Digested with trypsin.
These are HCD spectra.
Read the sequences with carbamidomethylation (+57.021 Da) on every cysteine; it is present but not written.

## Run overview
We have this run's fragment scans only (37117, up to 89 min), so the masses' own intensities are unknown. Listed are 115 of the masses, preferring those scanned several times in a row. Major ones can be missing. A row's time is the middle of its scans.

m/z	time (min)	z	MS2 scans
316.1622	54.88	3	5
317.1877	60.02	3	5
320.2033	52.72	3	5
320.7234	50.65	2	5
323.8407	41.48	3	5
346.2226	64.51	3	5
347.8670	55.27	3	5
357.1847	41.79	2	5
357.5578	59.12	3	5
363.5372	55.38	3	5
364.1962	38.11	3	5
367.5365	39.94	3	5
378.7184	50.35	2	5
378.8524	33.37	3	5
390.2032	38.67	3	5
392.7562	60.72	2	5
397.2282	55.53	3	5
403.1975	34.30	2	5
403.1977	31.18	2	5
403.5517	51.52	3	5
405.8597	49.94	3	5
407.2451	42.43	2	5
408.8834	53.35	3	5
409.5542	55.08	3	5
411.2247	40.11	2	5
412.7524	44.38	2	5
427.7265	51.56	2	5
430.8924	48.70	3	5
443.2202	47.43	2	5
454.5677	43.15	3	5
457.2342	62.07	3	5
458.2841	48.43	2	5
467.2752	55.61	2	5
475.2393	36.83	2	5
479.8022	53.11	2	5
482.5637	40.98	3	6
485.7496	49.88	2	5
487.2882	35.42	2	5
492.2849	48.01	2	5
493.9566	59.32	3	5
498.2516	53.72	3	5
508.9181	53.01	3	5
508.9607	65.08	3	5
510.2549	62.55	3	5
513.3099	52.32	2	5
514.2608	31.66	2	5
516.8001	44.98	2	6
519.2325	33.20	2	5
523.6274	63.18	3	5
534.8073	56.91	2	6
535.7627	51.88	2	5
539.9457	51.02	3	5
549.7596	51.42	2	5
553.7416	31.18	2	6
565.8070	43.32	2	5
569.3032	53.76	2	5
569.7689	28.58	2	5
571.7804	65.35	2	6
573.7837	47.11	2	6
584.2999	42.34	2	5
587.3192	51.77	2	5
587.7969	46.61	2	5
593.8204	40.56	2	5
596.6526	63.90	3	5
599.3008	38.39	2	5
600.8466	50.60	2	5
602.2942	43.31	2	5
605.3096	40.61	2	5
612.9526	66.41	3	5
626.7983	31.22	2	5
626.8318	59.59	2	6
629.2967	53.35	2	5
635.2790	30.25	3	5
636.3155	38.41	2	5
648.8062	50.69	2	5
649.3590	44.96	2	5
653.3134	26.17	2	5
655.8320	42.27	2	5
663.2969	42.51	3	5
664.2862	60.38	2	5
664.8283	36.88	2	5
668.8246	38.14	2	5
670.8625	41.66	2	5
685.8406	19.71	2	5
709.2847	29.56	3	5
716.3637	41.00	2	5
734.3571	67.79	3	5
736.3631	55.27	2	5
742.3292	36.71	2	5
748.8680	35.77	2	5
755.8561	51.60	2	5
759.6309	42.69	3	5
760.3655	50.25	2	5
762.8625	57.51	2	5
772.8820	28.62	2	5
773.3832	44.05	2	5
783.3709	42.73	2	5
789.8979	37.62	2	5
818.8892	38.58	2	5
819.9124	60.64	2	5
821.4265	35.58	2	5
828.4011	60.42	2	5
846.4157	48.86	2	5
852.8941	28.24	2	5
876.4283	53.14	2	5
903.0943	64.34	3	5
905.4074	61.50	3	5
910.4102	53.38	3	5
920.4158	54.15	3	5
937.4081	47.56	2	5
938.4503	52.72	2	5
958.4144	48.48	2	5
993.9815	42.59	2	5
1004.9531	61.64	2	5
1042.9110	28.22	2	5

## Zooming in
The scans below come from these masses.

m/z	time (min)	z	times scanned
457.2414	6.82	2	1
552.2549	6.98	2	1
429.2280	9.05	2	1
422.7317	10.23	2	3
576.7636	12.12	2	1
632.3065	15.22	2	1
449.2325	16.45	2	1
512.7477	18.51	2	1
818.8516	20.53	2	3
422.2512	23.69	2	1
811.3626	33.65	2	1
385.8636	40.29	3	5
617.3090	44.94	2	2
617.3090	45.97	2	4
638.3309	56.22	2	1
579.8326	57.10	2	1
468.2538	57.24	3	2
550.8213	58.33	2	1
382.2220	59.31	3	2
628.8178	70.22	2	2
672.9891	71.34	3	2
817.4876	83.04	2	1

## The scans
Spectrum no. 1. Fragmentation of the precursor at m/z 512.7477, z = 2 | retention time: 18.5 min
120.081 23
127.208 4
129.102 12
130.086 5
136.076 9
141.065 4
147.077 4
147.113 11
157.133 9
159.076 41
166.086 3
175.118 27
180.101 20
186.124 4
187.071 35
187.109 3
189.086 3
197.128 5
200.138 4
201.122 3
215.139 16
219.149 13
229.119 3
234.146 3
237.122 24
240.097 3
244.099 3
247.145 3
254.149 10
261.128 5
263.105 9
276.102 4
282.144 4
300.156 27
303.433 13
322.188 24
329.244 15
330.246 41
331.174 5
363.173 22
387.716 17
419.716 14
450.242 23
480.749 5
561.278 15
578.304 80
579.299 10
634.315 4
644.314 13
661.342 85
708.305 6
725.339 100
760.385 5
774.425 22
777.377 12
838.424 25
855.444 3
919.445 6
Peptide call: DAIM[+15.9949]QQFR (0.99)
Interpreted peaks: 175.118 is y1 +R | 322.188 is y2 +F | 450.242 is y3 +Q | 578.304 is y4 +Q | 725.339 is y5 +M[+15.9949] | 363.173 is y5++ | 838.424 is y6 +I | 419.716 is y6++ | 187.071 is b2 +DA | 300.156 is b3 +I | 561.278 is y4-NH3 | 661.342 is y5-CH4SO | 331.174 is y5-CH4SO++ | 774.425 is y6-CH4SO | 387.716 is y6-CH4SO++ | 282.144 is b3-H2O | 159.076 is a2 | 480.749 is parent-CH4SO++ | 261.128 is int. IM[+15.9949] | 276.102 is int. M[+15.9949]Q | 120.081 is Imm-F

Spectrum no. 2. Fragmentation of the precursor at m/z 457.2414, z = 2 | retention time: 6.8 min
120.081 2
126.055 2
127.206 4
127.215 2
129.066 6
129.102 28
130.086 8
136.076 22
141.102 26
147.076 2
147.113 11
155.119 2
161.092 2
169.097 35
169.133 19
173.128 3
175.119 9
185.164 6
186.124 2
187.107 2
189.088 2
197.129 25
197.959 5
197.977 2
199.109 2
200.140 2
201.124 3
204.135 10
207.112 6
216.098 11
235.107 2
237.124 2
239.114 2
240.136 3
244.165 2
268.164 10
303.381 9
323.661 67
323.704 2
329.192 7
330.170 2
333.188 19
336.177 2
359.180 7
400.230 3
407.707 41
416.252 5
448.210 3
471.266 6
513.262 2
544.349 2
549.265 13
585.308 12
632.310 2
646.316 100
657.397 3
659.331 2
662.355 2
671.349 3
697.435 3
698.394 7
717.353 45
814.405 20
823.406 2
Peptide call: VPAPTDGTR (0.99)
Interpreted peaks: 175.119 is y1 +R | 333.188 is y3 +GT | 448.210 is y4 +D | 549.265 is y5 +T | 646.316 is y6 +P | 323.661 is y6++ | 717.353 is y7 +A | 359.180 is y7++ | 814.405 is y8 +P | 407.707 is y8++ | 197.129 is b2 +VP | 268.164 is b3 +A | 216.098 is y4-NH3++ | 169.133 is a2 | 141.102 is int. PA-CO | 169.097 is int. PA | 199.109 is int. PT

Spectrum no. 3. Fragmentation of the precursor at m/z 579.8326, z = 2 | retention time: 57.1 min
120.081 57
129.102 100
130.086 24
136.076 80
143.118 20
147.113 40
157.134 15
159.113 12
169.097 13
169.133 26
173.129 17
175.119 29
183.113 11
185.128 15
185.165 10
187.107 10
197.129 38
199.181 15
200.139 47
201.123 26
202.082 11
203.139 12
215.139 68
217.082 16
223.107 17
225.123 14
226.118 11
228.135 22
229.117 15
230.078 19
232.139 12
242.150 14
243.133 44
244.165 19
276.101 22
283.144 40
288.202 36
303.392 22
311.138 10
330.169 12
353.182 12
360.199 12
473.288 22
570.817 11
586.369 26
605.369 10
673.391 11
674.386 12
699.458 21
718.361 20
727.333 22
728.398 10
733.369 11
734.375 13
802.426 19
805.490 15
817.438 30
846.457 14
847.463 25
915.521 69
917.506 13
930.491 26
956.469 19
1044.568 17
Peptide call: LESELILANR isolated at M+1 (0.99)
Interpreted peaks: 175.119 is y1 +R | 360.199 is y3 +AN | 473.288 is y4 +L | 586.369 is y5 +I | 699.458 is y6 +L | 915.521 is y8 +SE | 1044.568 is y9 +E | 243.133 is b2 +LE | 330.169 is b3 +S | 225.123 is b2-H2O | 215.139 is a2 | 570.817 is parent-NH3++

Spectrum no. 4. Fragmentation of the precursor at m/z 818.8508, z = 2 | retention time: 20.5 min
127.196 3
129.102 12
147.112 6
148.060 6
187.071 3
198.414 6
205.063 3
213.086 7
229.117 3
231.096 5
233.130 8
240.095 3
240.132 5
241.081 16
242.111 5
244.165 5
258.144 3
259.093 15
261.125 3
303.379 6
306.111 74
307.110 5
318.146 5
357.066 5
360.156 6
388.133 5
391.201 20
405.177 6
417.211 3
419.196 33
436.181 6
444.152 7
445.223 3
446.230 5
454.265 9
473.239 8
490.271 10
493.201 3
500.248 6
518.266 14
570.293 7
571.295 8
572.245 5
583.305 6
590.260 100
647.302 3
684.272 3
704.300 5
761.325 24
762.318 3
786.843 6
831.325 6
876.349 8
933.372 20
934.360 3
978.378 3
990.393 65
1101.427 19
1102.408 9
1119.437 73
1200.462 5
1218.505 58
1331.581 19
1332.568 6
Peptide call: TGM[+15.9949]IVEGGDGNPGCEK (0.99)
Interpreted peaks: 147.112 is y1 +K | 436.181 is y3 +CE | 493.201 is y4 +G | 590.260 is y5 +P | 704.300 is y6 +N | 761.325 is y7 +G | 876.349 is y8 +D | 933.372 is y9 +G | 990.393 is y10 +G | 1119.437 is y11 +E | 1218.505 is y12 +V | 1331.581 is y13 +I | 306.111 is b3 +TGM[+15.9949] | 419.196 is b4 +I | 518.266 is b5 +V | 647.302 is b6 +E | 129.102 is y1-H2O | 258.144 is y2-H2O | 572.245 is y5-H2O | 1101.427 is y11-H2O | 1102.408 is y11-NH3 | 242.111 is b3-CH4SO | 454.265 is b5-CH4SO | 500.248 is b5-H2O | 583.305 is b6-CH4SO | 391.201 is a4 | 490.271 is a5 | 187.071 is int. EG | 205.063 is int. GM[+15.9949] | 229.117 is int. VE | 233.130 is int. M[+15.9949]I-CO | 261.125 is int. M[+15.9949]I | 318.146 is int. GM[+15.9949]I | 444.152 is int. PGCE

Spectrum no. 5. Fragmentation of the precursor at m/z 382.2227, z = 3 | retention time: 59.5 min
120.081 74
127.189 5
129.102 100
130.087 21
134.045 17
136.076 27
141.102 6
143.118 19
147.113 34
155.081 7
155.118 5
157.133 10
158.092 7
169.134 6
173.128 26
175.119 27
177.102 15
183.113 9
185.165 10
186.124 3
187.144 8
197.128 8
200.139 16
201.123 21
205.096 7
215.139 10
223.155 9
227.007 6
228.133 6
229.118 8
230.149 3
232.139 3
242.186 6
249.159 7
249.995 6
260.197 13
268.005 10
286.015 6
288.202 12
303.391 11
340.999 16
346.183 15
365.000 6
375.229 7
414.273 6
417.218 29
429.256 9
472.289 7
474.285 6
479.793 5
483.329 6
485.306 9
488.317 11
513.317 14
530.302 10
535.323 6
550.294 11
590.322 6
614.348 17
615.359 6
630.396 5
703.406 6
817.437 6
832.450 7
Peptide call: TKLAAELANGR isolated at M+1 (0.50) or TKLAAEIANGR isolated at M+1 (0.50)
The sequence fits with Ile and with Leu.
Interpreted peaks (first sequence): 175.119 is y1 +R | 232.139 is y2 +G | 346.183 is y3 +N | 417.218 is y4 +A | 530.302 is y5 +L | 230.149 is b2 +TK | 414.273 is b4 +LA | 485.306 is b5 +A | 614.348 is b6 +E | 158.092 is y1-NH3

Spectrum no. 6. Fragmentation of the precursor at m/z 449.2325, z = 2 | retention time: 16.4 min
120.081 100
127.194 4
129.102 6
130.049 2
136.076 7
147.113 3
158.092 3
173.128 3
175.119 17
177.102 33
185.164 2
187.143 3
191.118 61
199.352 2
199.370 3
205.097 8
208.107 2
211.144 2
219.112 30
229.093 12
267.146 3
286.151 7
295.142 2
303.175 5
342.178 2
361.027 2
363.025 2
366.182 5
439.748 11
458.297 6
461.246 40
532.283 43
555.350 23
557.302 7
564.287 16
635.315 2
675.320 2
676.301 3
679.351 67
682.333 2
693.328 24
Peptide call: AFFAGTQR (0.95)
Interpreted peaks: 175.119 is y1 +R | 303.175 is y2 +Q | 461.246 is y4 +GT | 532.283 is y5 +A | 679.351 is y6 +F | 219.112 is b2 +AF | 366.182 is b3 +F | 158.092 is y1-NH3 | 286.151 is y2-NH3 | 191.118 is a2 | 267.146 is int. FF-CO | 295.142 is int. FF | 120.081 is Imm-F

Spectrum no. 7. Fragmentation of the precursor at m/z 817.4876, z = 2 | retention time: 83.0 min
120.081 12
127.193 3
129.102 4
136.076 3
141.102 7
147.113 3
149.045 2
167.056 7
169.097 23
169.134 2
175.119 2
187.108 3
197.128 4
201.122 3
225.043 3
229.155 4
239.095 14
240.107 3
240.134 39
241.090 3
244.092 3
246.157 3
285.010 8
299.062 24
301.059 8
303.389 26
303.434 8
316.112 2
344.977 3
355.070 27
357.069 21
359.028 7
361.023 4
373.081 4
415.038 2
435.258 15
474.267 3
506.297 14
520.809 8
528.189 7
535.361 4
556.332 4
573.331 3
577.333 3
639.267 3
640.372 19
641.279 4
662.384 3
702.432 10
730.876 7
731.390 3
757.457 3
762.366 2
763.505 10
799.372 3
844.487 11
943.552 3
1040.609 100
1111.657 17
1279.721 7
Peptide call: QLIPAAPVSALVVEAR (0.99)
Interpreted peaks: 175.119 is y1 +R | 246.157 is y2 +A | 474.267 is y4 +VE | 573.331 is y5 +V | 757.457 is y7 +AL | 844.487 is y8 +S | 943.552 is y9 +V | 1040.609 is y10 +P | 520.809 is y10++ | 1111.657 is y11 +A | 556.332 is y11++ | 1279.721 is y13 +PA | 640.372 is y13++ | 435.258 is b4-NH3 | 506.297 is b5-NH3 | 577.333 is b6-NH3 | 240.134 is int. PAA

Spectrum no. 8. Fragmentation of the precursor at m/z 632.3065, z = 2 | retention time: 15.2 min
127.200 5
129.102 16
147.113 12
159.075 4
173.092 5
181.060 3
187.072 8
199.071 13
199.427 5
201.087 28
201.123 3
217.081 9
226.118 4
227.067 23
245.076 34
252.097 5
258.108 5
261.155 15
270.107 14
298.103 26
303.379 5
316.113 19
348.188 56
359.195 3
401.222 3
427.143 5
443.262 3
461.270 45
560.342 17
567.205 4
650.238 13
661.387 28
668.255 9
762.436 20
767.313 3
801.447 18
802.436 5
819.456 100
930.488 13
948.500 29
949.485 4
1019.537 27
Peptide call: EDAEGTTVLSNK (0.99)
Interpreted peaks: 147.113 is y1 +K | 261.155 is y2 +N | 348.188 is y3 +S | 461.270 is y4 +L | 560.342 is y5 +V | 661.387 is y6 +T | 762.436 is y7 +T | 819.456 is y8 +G | 948.500 is y9 +E | 1019.537 is y10 +A | 245.076 is b2 +ED | 316.113 is b3 +A | 129.102 is y1-H2O | 443.262 is y4-H2O | 801.447 is y8-H2O | 802.436 is y8-NH3 | 401.222 is y8-H2O++ | 930.488 is y9-H2O | 227.067 is b2-H2O | 298.103 is b3-H2O | 427.143 is b4-H2O | 217.081 is a2 | 159.075 is int. GT | 173.092 is int. AE-CO | 187.072 is int. DA | 201.087 is int. AE | 201.123 is int. TV | 258.108 is int. AEG | 359.195 is int. GTTV

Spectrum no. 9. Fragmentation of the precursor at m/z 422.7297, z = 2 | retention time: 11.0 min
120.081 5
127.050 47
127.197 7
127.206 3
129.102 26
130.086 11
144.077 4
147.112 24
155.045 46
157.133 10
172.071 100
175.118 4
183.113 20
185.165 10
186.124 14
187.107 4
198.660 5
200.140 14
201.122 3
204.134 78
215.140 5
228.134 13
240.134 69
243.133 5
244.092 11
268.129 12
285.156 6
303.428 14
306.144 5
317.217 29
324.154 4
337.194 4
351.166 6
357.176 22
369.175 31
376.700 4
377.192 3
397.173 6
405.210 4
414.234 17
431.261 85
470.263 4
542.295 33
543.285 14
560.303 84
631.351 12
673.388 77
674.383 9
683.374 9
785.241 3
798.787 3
Peptide call: GNLENLGK (0.99)
Interpreted peaks: 147.112 is y1 +K | 204.134 is y2 +G | 317.217 is y3 +L | 431.261 is y4 +N | 560.303 is y5 +E | 673.388 is y6 +L | 337.194 is y6++ | 172.071 is b2 +GN | 285.156 is b3 +L | 129.102 is y1-H2O | 130.086 is y1-NH3 | 186.124 is y2-H2O | 187.107 is y2-NH3 | 414.234 is y4-NH3 | 542.295 is y5-H2O | 155.045 is b2-NH3 | 268.129 is b3-NH3 | 397.173 is b4-NH3 | 144.077 is a2 | 200.140 is int. NL-CO | 215.140 is int. LE-CO | 228.134 is int. NL | 243.133 is int. LE | 244.092 is int. EN | 357.176 is int. NLE | 470.263 is int. LENL

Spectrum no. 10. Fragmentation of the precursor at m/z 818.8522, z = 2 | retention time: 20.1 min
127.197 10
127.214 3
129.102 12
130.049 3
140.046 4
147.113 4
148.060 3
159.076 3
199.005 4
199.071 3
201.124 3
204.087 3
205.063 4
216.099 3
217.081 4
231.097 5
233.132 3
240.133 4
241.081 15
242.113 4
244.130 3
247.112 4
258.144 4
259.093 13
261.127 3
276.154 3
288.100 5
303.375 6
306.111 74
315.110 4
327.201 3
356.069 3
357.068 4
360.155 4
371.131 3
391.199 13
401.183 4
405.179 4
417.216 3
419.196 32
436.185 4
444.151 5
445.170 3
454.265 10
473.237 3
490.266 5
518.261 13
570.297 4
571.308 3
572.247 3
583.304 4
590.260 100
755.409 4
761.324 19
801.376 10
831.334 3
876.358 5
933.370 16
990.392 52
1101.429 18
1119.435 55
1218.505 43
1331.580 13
The same precursor as scan 4 and at about the same time. Recurring here: scan 4's y5, y7, y8, y9, y10, y11, y12 and y13.
Peptide call: TGM[+15.9949]IVEGGDGNPGCEK (0.99)
Interpreted peaks: 147.113 is y1 +K | 276.154 is y2 +E | 436.185 is y3 +C | 590.260 is y5 +PG | 761.324 is y7 +GN | 876.358 is y8 +D | 933.370 is y9 +G | 990.392 is y10 +G | 1119.435 is y11 +E | 1218.505 is y12 +V | 1331.580 is y13 +I | 159.076 is b2 +TG | 306.111 is b3 +M[+15.9949] | 419.196 is b4 +I | 518.261 is b5 +V | 129.102 is y1-H2O | 258.144 is y2-H2O | 572.247 is y5-H2O | 1101.429 is y11-H2O | 242.113 is b3-CH4SO | 288.100 is b3-H2O | 401.183 is b4-H2O | 454.265 is b5-CH4SO | 583.304 is b6-CH4SO | 391.199 is a4 | 490.266 is a5 | 205.063 is int. GM[+15.9949] | 233.132 is int. M[+15.9949]I-CO | 261.127 is int. M[+15.9949]I | 315.110 is int. PGC | 417.216 is int. GM[+15.9949]IV | 444.151 is int. PGCE

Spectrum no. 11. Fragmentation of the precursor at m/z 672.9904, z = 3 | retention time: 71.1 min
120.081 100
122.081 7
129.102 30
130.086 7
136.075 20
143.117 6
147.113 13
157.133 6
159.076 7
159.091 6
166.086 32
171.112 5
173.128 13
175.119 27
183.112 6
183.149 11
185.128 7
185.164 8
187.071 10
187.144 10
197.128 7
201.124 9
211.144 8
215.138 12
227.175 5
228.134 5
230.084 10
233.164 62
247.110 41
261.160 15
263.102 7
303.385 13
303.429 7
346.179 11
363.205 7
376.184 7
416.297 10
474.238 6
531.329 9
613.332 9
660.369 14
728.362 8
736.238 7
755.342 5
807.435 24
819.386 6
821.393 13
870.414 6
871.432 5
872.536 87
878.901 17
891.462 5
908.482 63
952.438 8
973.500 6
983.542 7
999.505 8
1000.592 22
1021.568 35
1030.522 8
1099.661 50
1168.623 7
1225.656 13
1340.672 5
Peptide call: LFDADDDGFITFEDLKR (0.99)
Interpreted peaks: 175.119 is y1 +R | 416.297 is y3 +LK | 531.329 is y4 +D | 660.369 is y5 +E | 807.435 is y6 +F | 908.482 is y7 +T | 1021.568 is y8 +I | 1225.656 is y10 +GF | 613.332 is y10++ | 1340.672 is y11 +D | 728.362 is y12++ +D | 821.393 is y14++ +AD | 878.901 is y15++ +D | 952.438 is y16++ +F | 261.160 is b2 +LF | 376.184 is b3 +D | 891.462 is y7-NH3 | 233.164 is a2 | 159.076 is int. DA-CO | 187.071 is int. DA | 187.144 is int. IT-CO | 197.128 is int. IT-H2O | 215.138 is int. IT | 263.102 is int. FD | 120.081 is Imm-F

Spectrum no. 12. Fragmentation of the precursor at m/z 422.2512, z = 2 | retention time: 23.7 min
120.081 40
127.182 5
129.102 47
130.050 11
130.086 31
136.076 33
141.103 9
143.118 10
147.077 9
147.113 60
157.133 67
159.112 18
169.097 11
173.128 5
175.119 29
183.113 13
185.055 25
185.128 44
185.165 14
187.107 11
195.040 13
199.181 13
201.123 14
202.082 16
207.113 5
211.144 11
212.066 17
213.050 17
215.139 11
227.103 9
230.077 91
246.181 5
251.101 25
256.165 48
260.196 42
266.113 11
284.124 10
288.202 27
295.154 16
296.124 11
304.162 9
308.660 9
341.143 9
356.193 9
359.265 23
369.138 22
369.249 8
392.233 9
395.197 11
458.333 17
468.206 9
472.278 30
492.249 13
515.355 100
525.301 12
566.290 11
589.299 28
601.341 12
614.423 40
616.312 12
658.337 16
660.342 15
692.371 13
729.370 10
Peptide call: DNVGVVLK (0.98)
Interpreted peaks: 147.113 is y1 +K | 260.196 is y2 +L | 359.265 is y3 +V | 458.333 is y4 +V | 515.355 is y5 +G | 614.423 is y6 +V | 230.077 is b2 +DN | 129.102 is y1-H2O | 130.086 is y1-NH3 | 212.066 is b2-H2O | 213.050 is b2-NH3 | 369.138 is b4-NH3 | 468.206 is b5-NH3 | 566.290 is b6-H2O | 202.082 is a2 | 256.165 is int. VGV | 369.249 is int. GVVL

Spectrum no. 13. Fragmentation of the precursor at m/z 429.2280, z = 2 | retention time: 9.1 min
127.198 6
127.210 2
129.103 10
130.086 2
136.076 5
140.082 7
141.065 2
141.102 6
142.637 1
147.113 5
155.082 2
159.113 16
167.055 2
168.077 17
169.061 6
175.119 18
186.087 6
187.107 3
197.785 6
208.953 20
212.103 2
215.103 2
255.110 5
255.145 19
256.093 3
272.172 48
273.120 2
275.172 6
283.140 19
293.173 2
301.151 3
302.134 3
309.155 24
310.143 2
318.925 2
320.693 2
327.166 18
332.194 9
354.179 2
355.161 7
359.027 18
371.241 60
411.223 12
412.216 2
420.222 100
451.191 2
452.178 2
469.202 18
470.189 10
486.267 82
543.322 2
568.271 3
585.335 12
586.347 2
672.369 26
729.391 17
Peptide call: QGSVDVPR (0.99)
Interpreted peaks: 175.119 is y1 +R | 272.172 is y2 +P | 371.241 is y3 +V | 486.267 is y4 +D | 585.335 is y5 +V | 293.173 is y5++ | 672.369 is y6 +S | 729.391 is y7 +G | 186.087 is b2 +QG | 273.120 is b3 +S | 255.145 is y2-NH3 | 168.077 is b2-H2O | 169.061 is b2-NH3 | 255.110 is b3-H2O | 256.093 is b3-NH3 | 354.179 is b4-H2O | 355.161 is b4-NH3 | 469.202 is b5-H2O | 470.189 is b5-NH3 | 568.271 is b6-H2O | 420.222 is parent-H2O++ | 159.113 is int. SV-CO | 187.107 is int. SV | 215.103 is int. VD | 302.134 is int. SVD | 411.223 is int. VDVP

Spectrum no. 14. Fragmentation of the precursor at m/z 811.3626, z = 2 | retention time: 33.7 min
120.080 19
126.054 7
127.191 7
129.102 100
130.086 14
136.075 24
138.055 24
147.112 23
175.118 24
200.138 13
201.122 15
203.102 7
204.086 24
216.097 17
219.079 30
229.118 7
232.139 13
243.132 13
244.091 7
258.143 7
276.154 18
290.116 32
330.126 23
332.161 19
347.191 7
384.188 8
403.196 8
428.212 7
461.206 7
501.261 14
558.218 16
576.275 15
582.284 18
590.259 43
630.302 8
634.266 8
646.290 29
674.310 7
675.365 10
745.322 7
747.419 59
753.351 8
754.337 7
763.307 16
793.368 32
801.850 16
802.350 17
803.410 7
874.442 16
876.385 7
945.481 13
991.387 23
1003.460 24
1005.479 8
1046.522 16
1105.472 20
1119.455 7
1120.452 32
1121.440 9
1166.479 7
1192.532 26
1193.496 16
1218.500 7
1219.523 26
Peptide call: TGMIVEGGDGNPGCEK isolated at M+1 (0.80)
Interpreted peaks: 147.112 is y1 +K | 276.154 is y2 +E | 590.259 is y5 +PGC | 1218.500 is y12 | 290.116 is b3 +TGM | 403.196 is b4 +I | 129.102 is y1-H2O | 130.086 is y1-NH3 | 258.143 is y2-H2O | 801.850 is parent-H2O++ | 802.350 is parent-H2O++ iso1

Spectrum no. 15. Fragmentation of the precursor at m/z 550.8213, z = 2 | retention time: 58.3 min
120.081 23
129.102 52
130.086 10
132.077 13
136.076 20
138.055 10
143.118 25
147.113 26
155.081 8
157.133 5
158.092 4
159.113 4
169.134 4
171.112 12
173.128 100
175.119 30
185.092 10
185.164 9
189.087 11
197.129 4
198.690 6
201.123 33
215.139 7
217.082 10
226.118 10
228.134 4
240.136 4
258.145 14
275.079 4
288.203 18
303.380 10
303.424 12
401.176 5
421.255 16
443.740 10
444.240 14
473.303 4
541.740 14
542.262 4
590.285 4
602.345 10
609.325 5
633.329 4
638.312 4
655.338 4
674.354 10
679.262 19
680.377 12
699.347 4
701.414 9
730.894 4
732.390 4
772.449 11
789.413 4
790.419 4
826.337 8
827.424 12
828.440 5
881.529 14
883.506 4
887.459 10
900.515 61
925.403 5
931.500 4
Peptide call: TVGAAVENLVK (0.99)
Interpreted peaks: 147.113 is y1 +K | 473.303 is y4 +NLV | 602.345 is y5 +E | 701.414 is y6 +V | 772.449 is y7 +A | 900.515 is y9 +GA | 201.123 is b2 +TV | 258.145 is b3 +G | 129.102 is y1-H2O | 130.086 is y1-NH3 | 240.136 is b3-H2O | 173.128 is a2 | 228.134 is int. VGA

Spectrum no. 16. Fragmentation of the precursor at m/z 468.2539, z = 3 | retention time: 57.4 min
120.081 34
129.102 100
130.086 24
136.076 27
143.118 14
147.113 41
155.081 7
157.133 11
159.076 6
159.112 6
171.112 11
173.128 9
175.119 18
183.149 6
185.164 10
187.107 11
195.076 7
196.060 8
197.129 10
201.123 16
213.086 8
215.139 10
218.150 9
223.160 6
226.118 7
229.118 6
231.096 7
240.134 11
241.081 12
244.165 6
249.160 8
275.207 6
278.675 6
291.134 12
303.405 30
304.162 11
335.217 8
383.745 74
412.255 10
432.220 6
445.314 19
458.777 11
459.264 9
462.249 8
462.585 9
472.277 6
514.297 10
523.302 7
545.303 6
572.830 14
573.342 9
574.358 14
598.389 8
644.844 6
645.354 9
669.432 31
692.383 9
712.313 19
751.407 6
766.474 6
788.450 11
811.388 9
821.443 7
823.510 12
Peptide call: EEVEKDVEGLKK (0.99)
Interpreted peaks: 147.113 is y1 +K | 275.207 is y2 +K | 445.314 is y4 +GL | 223.160 is y4++ | 574.358 is y5 +E | 788.450 is y7 +DV | 458.777 is y8++ +K | 523.302 is y9++ +E | 572.830 is y10++ +V | 129.102 is y1-H2O | 130.086 is y1-NH3 | 278.675 is y5-H2O++ | 514.297 is y9-H2O++ | 241.081 is b2-H2O | 712.313 is b6-H2O | 811.388 is b7-H2O | 231.096 is a2 | 462.249 is parent-H2O+++ | 462.585 is parent-H2O+++ iso1

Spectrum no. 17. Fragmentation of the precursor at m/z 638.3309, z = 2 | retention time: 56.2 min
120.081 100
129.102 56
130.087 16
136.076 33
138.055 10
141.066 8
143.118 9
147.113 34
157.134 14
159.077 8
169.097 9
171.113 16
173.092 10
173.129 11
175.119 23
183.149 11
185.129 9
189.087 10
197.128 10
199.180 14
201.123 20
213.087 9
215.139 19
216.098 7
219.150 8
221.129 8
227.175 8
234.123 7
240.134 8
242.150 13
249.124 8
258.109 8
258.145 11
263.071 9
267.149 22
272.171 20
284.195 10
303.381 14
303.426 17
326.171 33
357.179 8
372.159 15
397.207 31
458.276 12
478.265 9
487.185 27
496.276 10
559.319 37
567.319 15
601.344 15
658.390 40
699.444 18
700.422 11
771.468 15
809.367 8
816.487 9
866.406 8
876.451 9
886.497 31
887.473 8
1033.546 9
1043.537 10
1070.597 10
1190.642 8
Peptide call: ELM[+15.9949]DLVTSVPR (0.90)
Interpreted peaks: 175.119 is y1 +R | 272.171 is y2 +P | 458.276 is y4 +SV | 559.319 is y5 +T | 658.390 is y6 +V | 771.468 is y7 +L | 886.497 is y8 +D | 1033.546 is y9 +M[+15.9949] | 326.171 is b3-CH4SO | 372.159 is b3-H2O | 487.185 is b4-H2O | 215.139 is a2

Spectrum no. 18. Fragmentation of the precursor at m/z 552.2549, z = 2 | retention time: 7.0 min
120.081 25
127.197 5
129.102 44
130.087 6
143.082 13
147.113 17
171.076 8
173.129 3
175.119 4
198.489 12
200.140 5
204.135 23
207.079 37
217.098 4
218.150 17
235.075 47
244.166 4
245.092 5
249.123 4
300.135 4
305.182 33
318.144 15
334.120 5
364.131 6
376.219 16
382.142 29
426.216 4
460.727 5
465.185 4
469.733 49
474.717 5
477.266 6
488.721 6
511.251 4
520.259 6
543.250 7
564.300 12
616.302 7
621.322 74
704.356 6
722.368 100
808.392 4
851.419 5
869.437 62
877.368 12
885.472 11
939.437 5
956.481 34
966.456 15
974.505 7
Peptide call: M[+15.9949]SFTGSTATGK (0.99)
Interpreted peaks: 147.113 is y1 +K | 204.135 is y2 +G | 305.182 is y3 +T | 376.219 is y4 +A | 477.266 is y5 +T | 564.300 is y6 +S | 621.322 is y7 +G | 722.368 is y8 +T | 869.437 is y9 +F | 235.075 is b2 +M[+15.9949]S | 382.142 is b3 +F | 129.102 is y1-H2O | 130.087 is y1-NH3 | 704.356 is y8-H2O | 851.419 is y9-H2O | 426.216 is y9-H2O++ | 939.437 is y10-NH3 | 469.733 is y10-H2O++ | 171.076 is b2-CH4SO | 318.144 is b3-CH4SO | 364.131 is b3-H2O | 465.185 is b4-H2O | 207.079 is a2 | 520.259 is parent-CH4SO++ | 543.250 is parent-H2O++ | 249.123 is int. FT | 120.081 is Imm-F

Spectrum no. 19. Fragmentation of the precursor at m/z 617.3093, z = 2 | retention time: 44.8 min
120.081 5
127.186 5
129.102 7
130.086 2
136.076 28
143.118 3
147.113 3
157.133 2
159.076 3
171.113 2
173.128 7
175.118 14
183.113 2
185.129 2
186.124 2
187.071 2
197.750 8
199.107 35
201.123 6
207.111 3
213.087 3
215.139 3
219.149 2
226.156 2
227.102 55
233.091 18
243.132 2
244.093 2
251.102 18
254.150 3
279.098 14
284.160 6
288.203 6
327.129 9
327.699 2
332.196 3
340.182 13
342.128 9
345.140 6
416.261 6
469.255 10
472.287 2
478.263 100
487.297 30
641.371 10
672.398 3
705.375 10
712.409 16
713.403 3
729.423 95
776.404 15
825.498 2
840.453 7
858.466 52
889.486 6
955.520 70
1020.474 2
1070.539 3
Peptide call: YDPELEAQIR (0.99)
Interpreted peaks: 175.118 is y1 +R | 288.203 is y2 +I | 416.261 is y3 +Q | 487.297 is y4 +A | 729.423 is y6 +LE | 858.466 is y7 +E | 955.520 is y8 +P | 478.263 is y8++ | 1070.539 is y9 +D | 279.098 is b2 +YD | 840.453 is y7-H2O | 469.255 is y8-H2O++ | 251.102 is a2 | 199.107 is int. PE-CO | 213.087 is int. DP | 215.139 is int. EL-CO | 227.102 is int. PE | 243.132 is int. EL | 342.128 is int. DPE | 136.076 is Imm-Y

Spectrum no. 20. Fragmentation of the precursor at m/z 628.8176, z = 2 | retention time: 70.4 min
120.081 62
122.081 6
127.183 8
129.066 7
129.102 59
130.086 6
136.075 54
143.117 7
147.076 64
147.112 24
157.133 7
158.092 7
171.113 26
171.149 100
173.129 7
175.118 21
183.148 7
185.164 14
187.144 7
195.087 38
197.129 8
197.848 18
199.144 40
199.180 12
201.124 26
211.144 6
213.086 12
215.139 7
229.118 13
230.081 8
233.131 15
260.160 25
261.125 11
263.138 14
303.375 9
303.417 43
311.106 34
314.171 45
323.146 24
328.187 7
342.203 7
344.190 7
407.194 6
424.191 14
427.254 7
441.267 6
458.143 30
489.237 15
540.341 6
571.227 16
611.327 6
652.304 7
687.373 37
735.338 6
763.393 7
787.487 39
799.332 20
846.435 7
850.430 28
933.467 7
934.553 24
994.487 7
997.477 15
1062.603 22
Peptide call: VVDLLM[+15.9949]YM[+15.9949]IGA (0.99)
Interpreted peaks: 147.076 is y2 +GA | 260.160 is y3 +I | 407.194 is y4 +M[+15.9949] | 199.144 is b2 +VV | 314.171 is b3 +D | 427.254 is b4 +L | 540.341 is b5 +L | 687.373 is b6 +M[+15.9949] | 850.430 is b7 +Y | 997.477 is b8 +M[+15.9949] | 129.066 is y2-H2O | 994.487 is y9-CH4SO | 933.467 is b8-CH4SO | 171.149 is a2 | 328.187 is int. VDL | 342.203 is int. DLL | 424.191 is int. LM[+15.9949]Y | 441.267 is int. VDLL | 458.143 is int. M[+15.9949]YM[+15.9949] | 489.237 is int. DLLM[+15.9949] | 571.227 is int. LM[+15.9949]YM[+15.9949] | 136.075 is Imm-Y

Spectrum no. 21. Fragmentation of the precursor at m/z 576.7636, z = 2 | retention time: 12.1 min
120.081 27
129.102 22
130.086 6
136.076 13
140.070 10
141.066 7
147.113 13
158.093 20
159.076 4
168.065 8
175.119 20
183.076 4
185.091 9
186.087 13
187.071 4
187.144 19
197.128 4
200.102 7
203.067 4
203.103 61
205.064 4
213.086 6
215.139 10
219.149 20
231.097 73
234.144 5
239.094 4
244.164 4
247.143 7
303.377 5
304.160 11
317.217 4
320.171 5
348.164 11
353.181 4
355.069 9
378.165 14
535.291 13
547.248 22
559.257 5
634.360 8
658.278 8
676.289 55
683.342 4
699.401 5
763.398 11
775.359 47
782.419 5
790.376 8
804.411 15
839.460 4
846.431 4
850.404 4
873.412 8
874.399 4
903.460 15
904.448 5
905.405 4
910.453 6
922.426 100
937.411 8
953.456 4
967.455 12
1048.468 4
Peptide call: TEFVENEER (0.99)
Interpreted peaks: 175.119 is y1 +R | 304.160 is y2 +E | 547.248 is y4 +NE | 676.289 is y5 +E | 775.359 is y6 +V | 922.426 is y7 +F | 231.097 is b2 +TE | 378.165 is b3 +F | 158.093 is y1-NH3 | 658.278 is y5-H2O | 905.405 is y7-NH3 | 213.086 is b2-H2O | 203.103 is a2 | 219.149 is int. FV-CO | 247.143 is int. FV | 120.081 is Imm-F

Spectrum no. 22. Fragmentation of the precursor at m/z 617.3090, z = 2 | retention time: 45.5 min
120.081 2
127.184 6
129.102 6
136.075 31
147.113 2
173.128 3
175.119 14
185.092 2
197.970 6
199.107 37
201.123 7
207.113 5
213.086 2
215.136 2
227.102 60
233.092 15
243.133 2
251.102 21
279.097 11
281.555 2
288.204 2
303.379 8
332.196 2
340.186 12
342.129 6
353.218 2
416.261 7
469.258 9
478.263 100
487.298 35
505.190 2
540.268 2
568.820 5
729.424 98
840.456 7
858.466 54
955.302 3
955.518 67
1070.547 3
The same precursor as scan 19. Recurring here: that scan's y2, y3, y4, y6, y7, y8, y8++ and y9.
Peptide call: YDPELEAQIR (0.99)
Interpreted peaks: 175.119 is y1 +R | 288.204 is y2 +I | 416.261 is y3 +Q | 487.298 is y4 +A | 729.424 is y6 +LE | 858.466 is y7 +E | 955.518 is y8 +P | 478.263 is y8++ | 1070.547 is y9 +D | 279.097 is b2 +YD | 505.190 is b4 +PE | 840.456 is y7-H2O | 469.258 is y8-H2O++ | 251.102 is a2 | 185.092 is int. DP-CO | 199.107 is int. PE-CO | 213.086 is int. DP | 215.136 is int. EL-CO | 227.102 is int. PE | 243.133 is int. EL | 340.186 is int. PEL | 342.129 is int. DPE | 540.268 is int. PELEA | 136.075 is Imm-Y

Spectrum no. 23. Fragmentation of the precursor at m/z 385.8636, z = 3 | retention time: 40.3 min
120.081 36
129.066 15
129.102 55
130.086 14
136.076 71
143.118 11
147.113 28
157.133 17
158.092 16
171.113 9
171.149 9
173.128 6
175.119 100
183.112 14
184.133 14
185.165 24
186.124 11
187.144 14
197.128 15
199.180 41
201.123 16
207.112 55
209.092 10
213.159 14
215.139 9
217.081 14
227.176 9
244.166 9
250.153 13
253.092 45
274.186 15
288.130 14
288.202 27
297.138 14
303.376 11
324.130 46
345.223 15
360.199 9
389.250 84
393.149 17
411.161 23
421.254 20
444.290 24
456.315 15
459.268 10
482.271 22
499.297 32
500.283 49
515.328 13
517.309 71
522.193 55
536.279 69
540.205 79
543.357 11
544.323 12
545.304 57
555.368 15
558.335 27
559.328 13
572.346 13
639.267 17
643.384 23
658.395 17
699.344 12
Peptide call: no peptide assigned

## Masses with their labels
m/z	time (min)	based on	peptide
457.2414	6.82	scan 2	VPAPTDGTR
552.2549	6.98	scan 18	M[+15.9949]SFTGSTATGK
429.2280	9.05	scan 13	QGSVDVPR
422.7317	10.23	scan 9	GNLENLGK
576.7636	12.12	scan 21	TEFVENEER
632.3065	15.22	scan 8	EDAEGTTVLSNK
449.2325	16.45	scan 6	AFFAGTQR
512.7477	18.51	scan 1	DAIM[+15.9949]QQFR
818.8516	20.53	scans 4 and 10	TGM[+15.9949]IVEGGDGNPGCEK
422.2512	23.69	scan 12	DNVGVVLK
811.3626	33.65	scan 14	TGMIVEGGDGNPGCEK isolated at M+1 (uncertain)
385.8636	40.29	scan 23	no label
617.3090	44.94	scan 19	YDPELEAQIR
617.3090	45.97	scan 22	YDPELEAQIR
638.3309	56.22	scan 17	ELM[+15.9949]DLVTSVPR
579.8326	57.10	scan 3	LESELILANR isolated at M+1
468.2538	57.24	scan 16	EEVEKDVEGLKK
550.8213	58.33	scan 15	TVGAAVENLVK
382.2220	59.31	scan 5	TKLAAELANGR isolated at M+1 (I or L uncertain)
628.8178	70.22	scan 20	VVDLLM[+15.9949]YM[+15.9949]IGA
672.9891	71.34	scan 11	LFDADDDGFITFEDLKR
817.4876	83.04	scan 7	QLIPAAPVSALVVEAR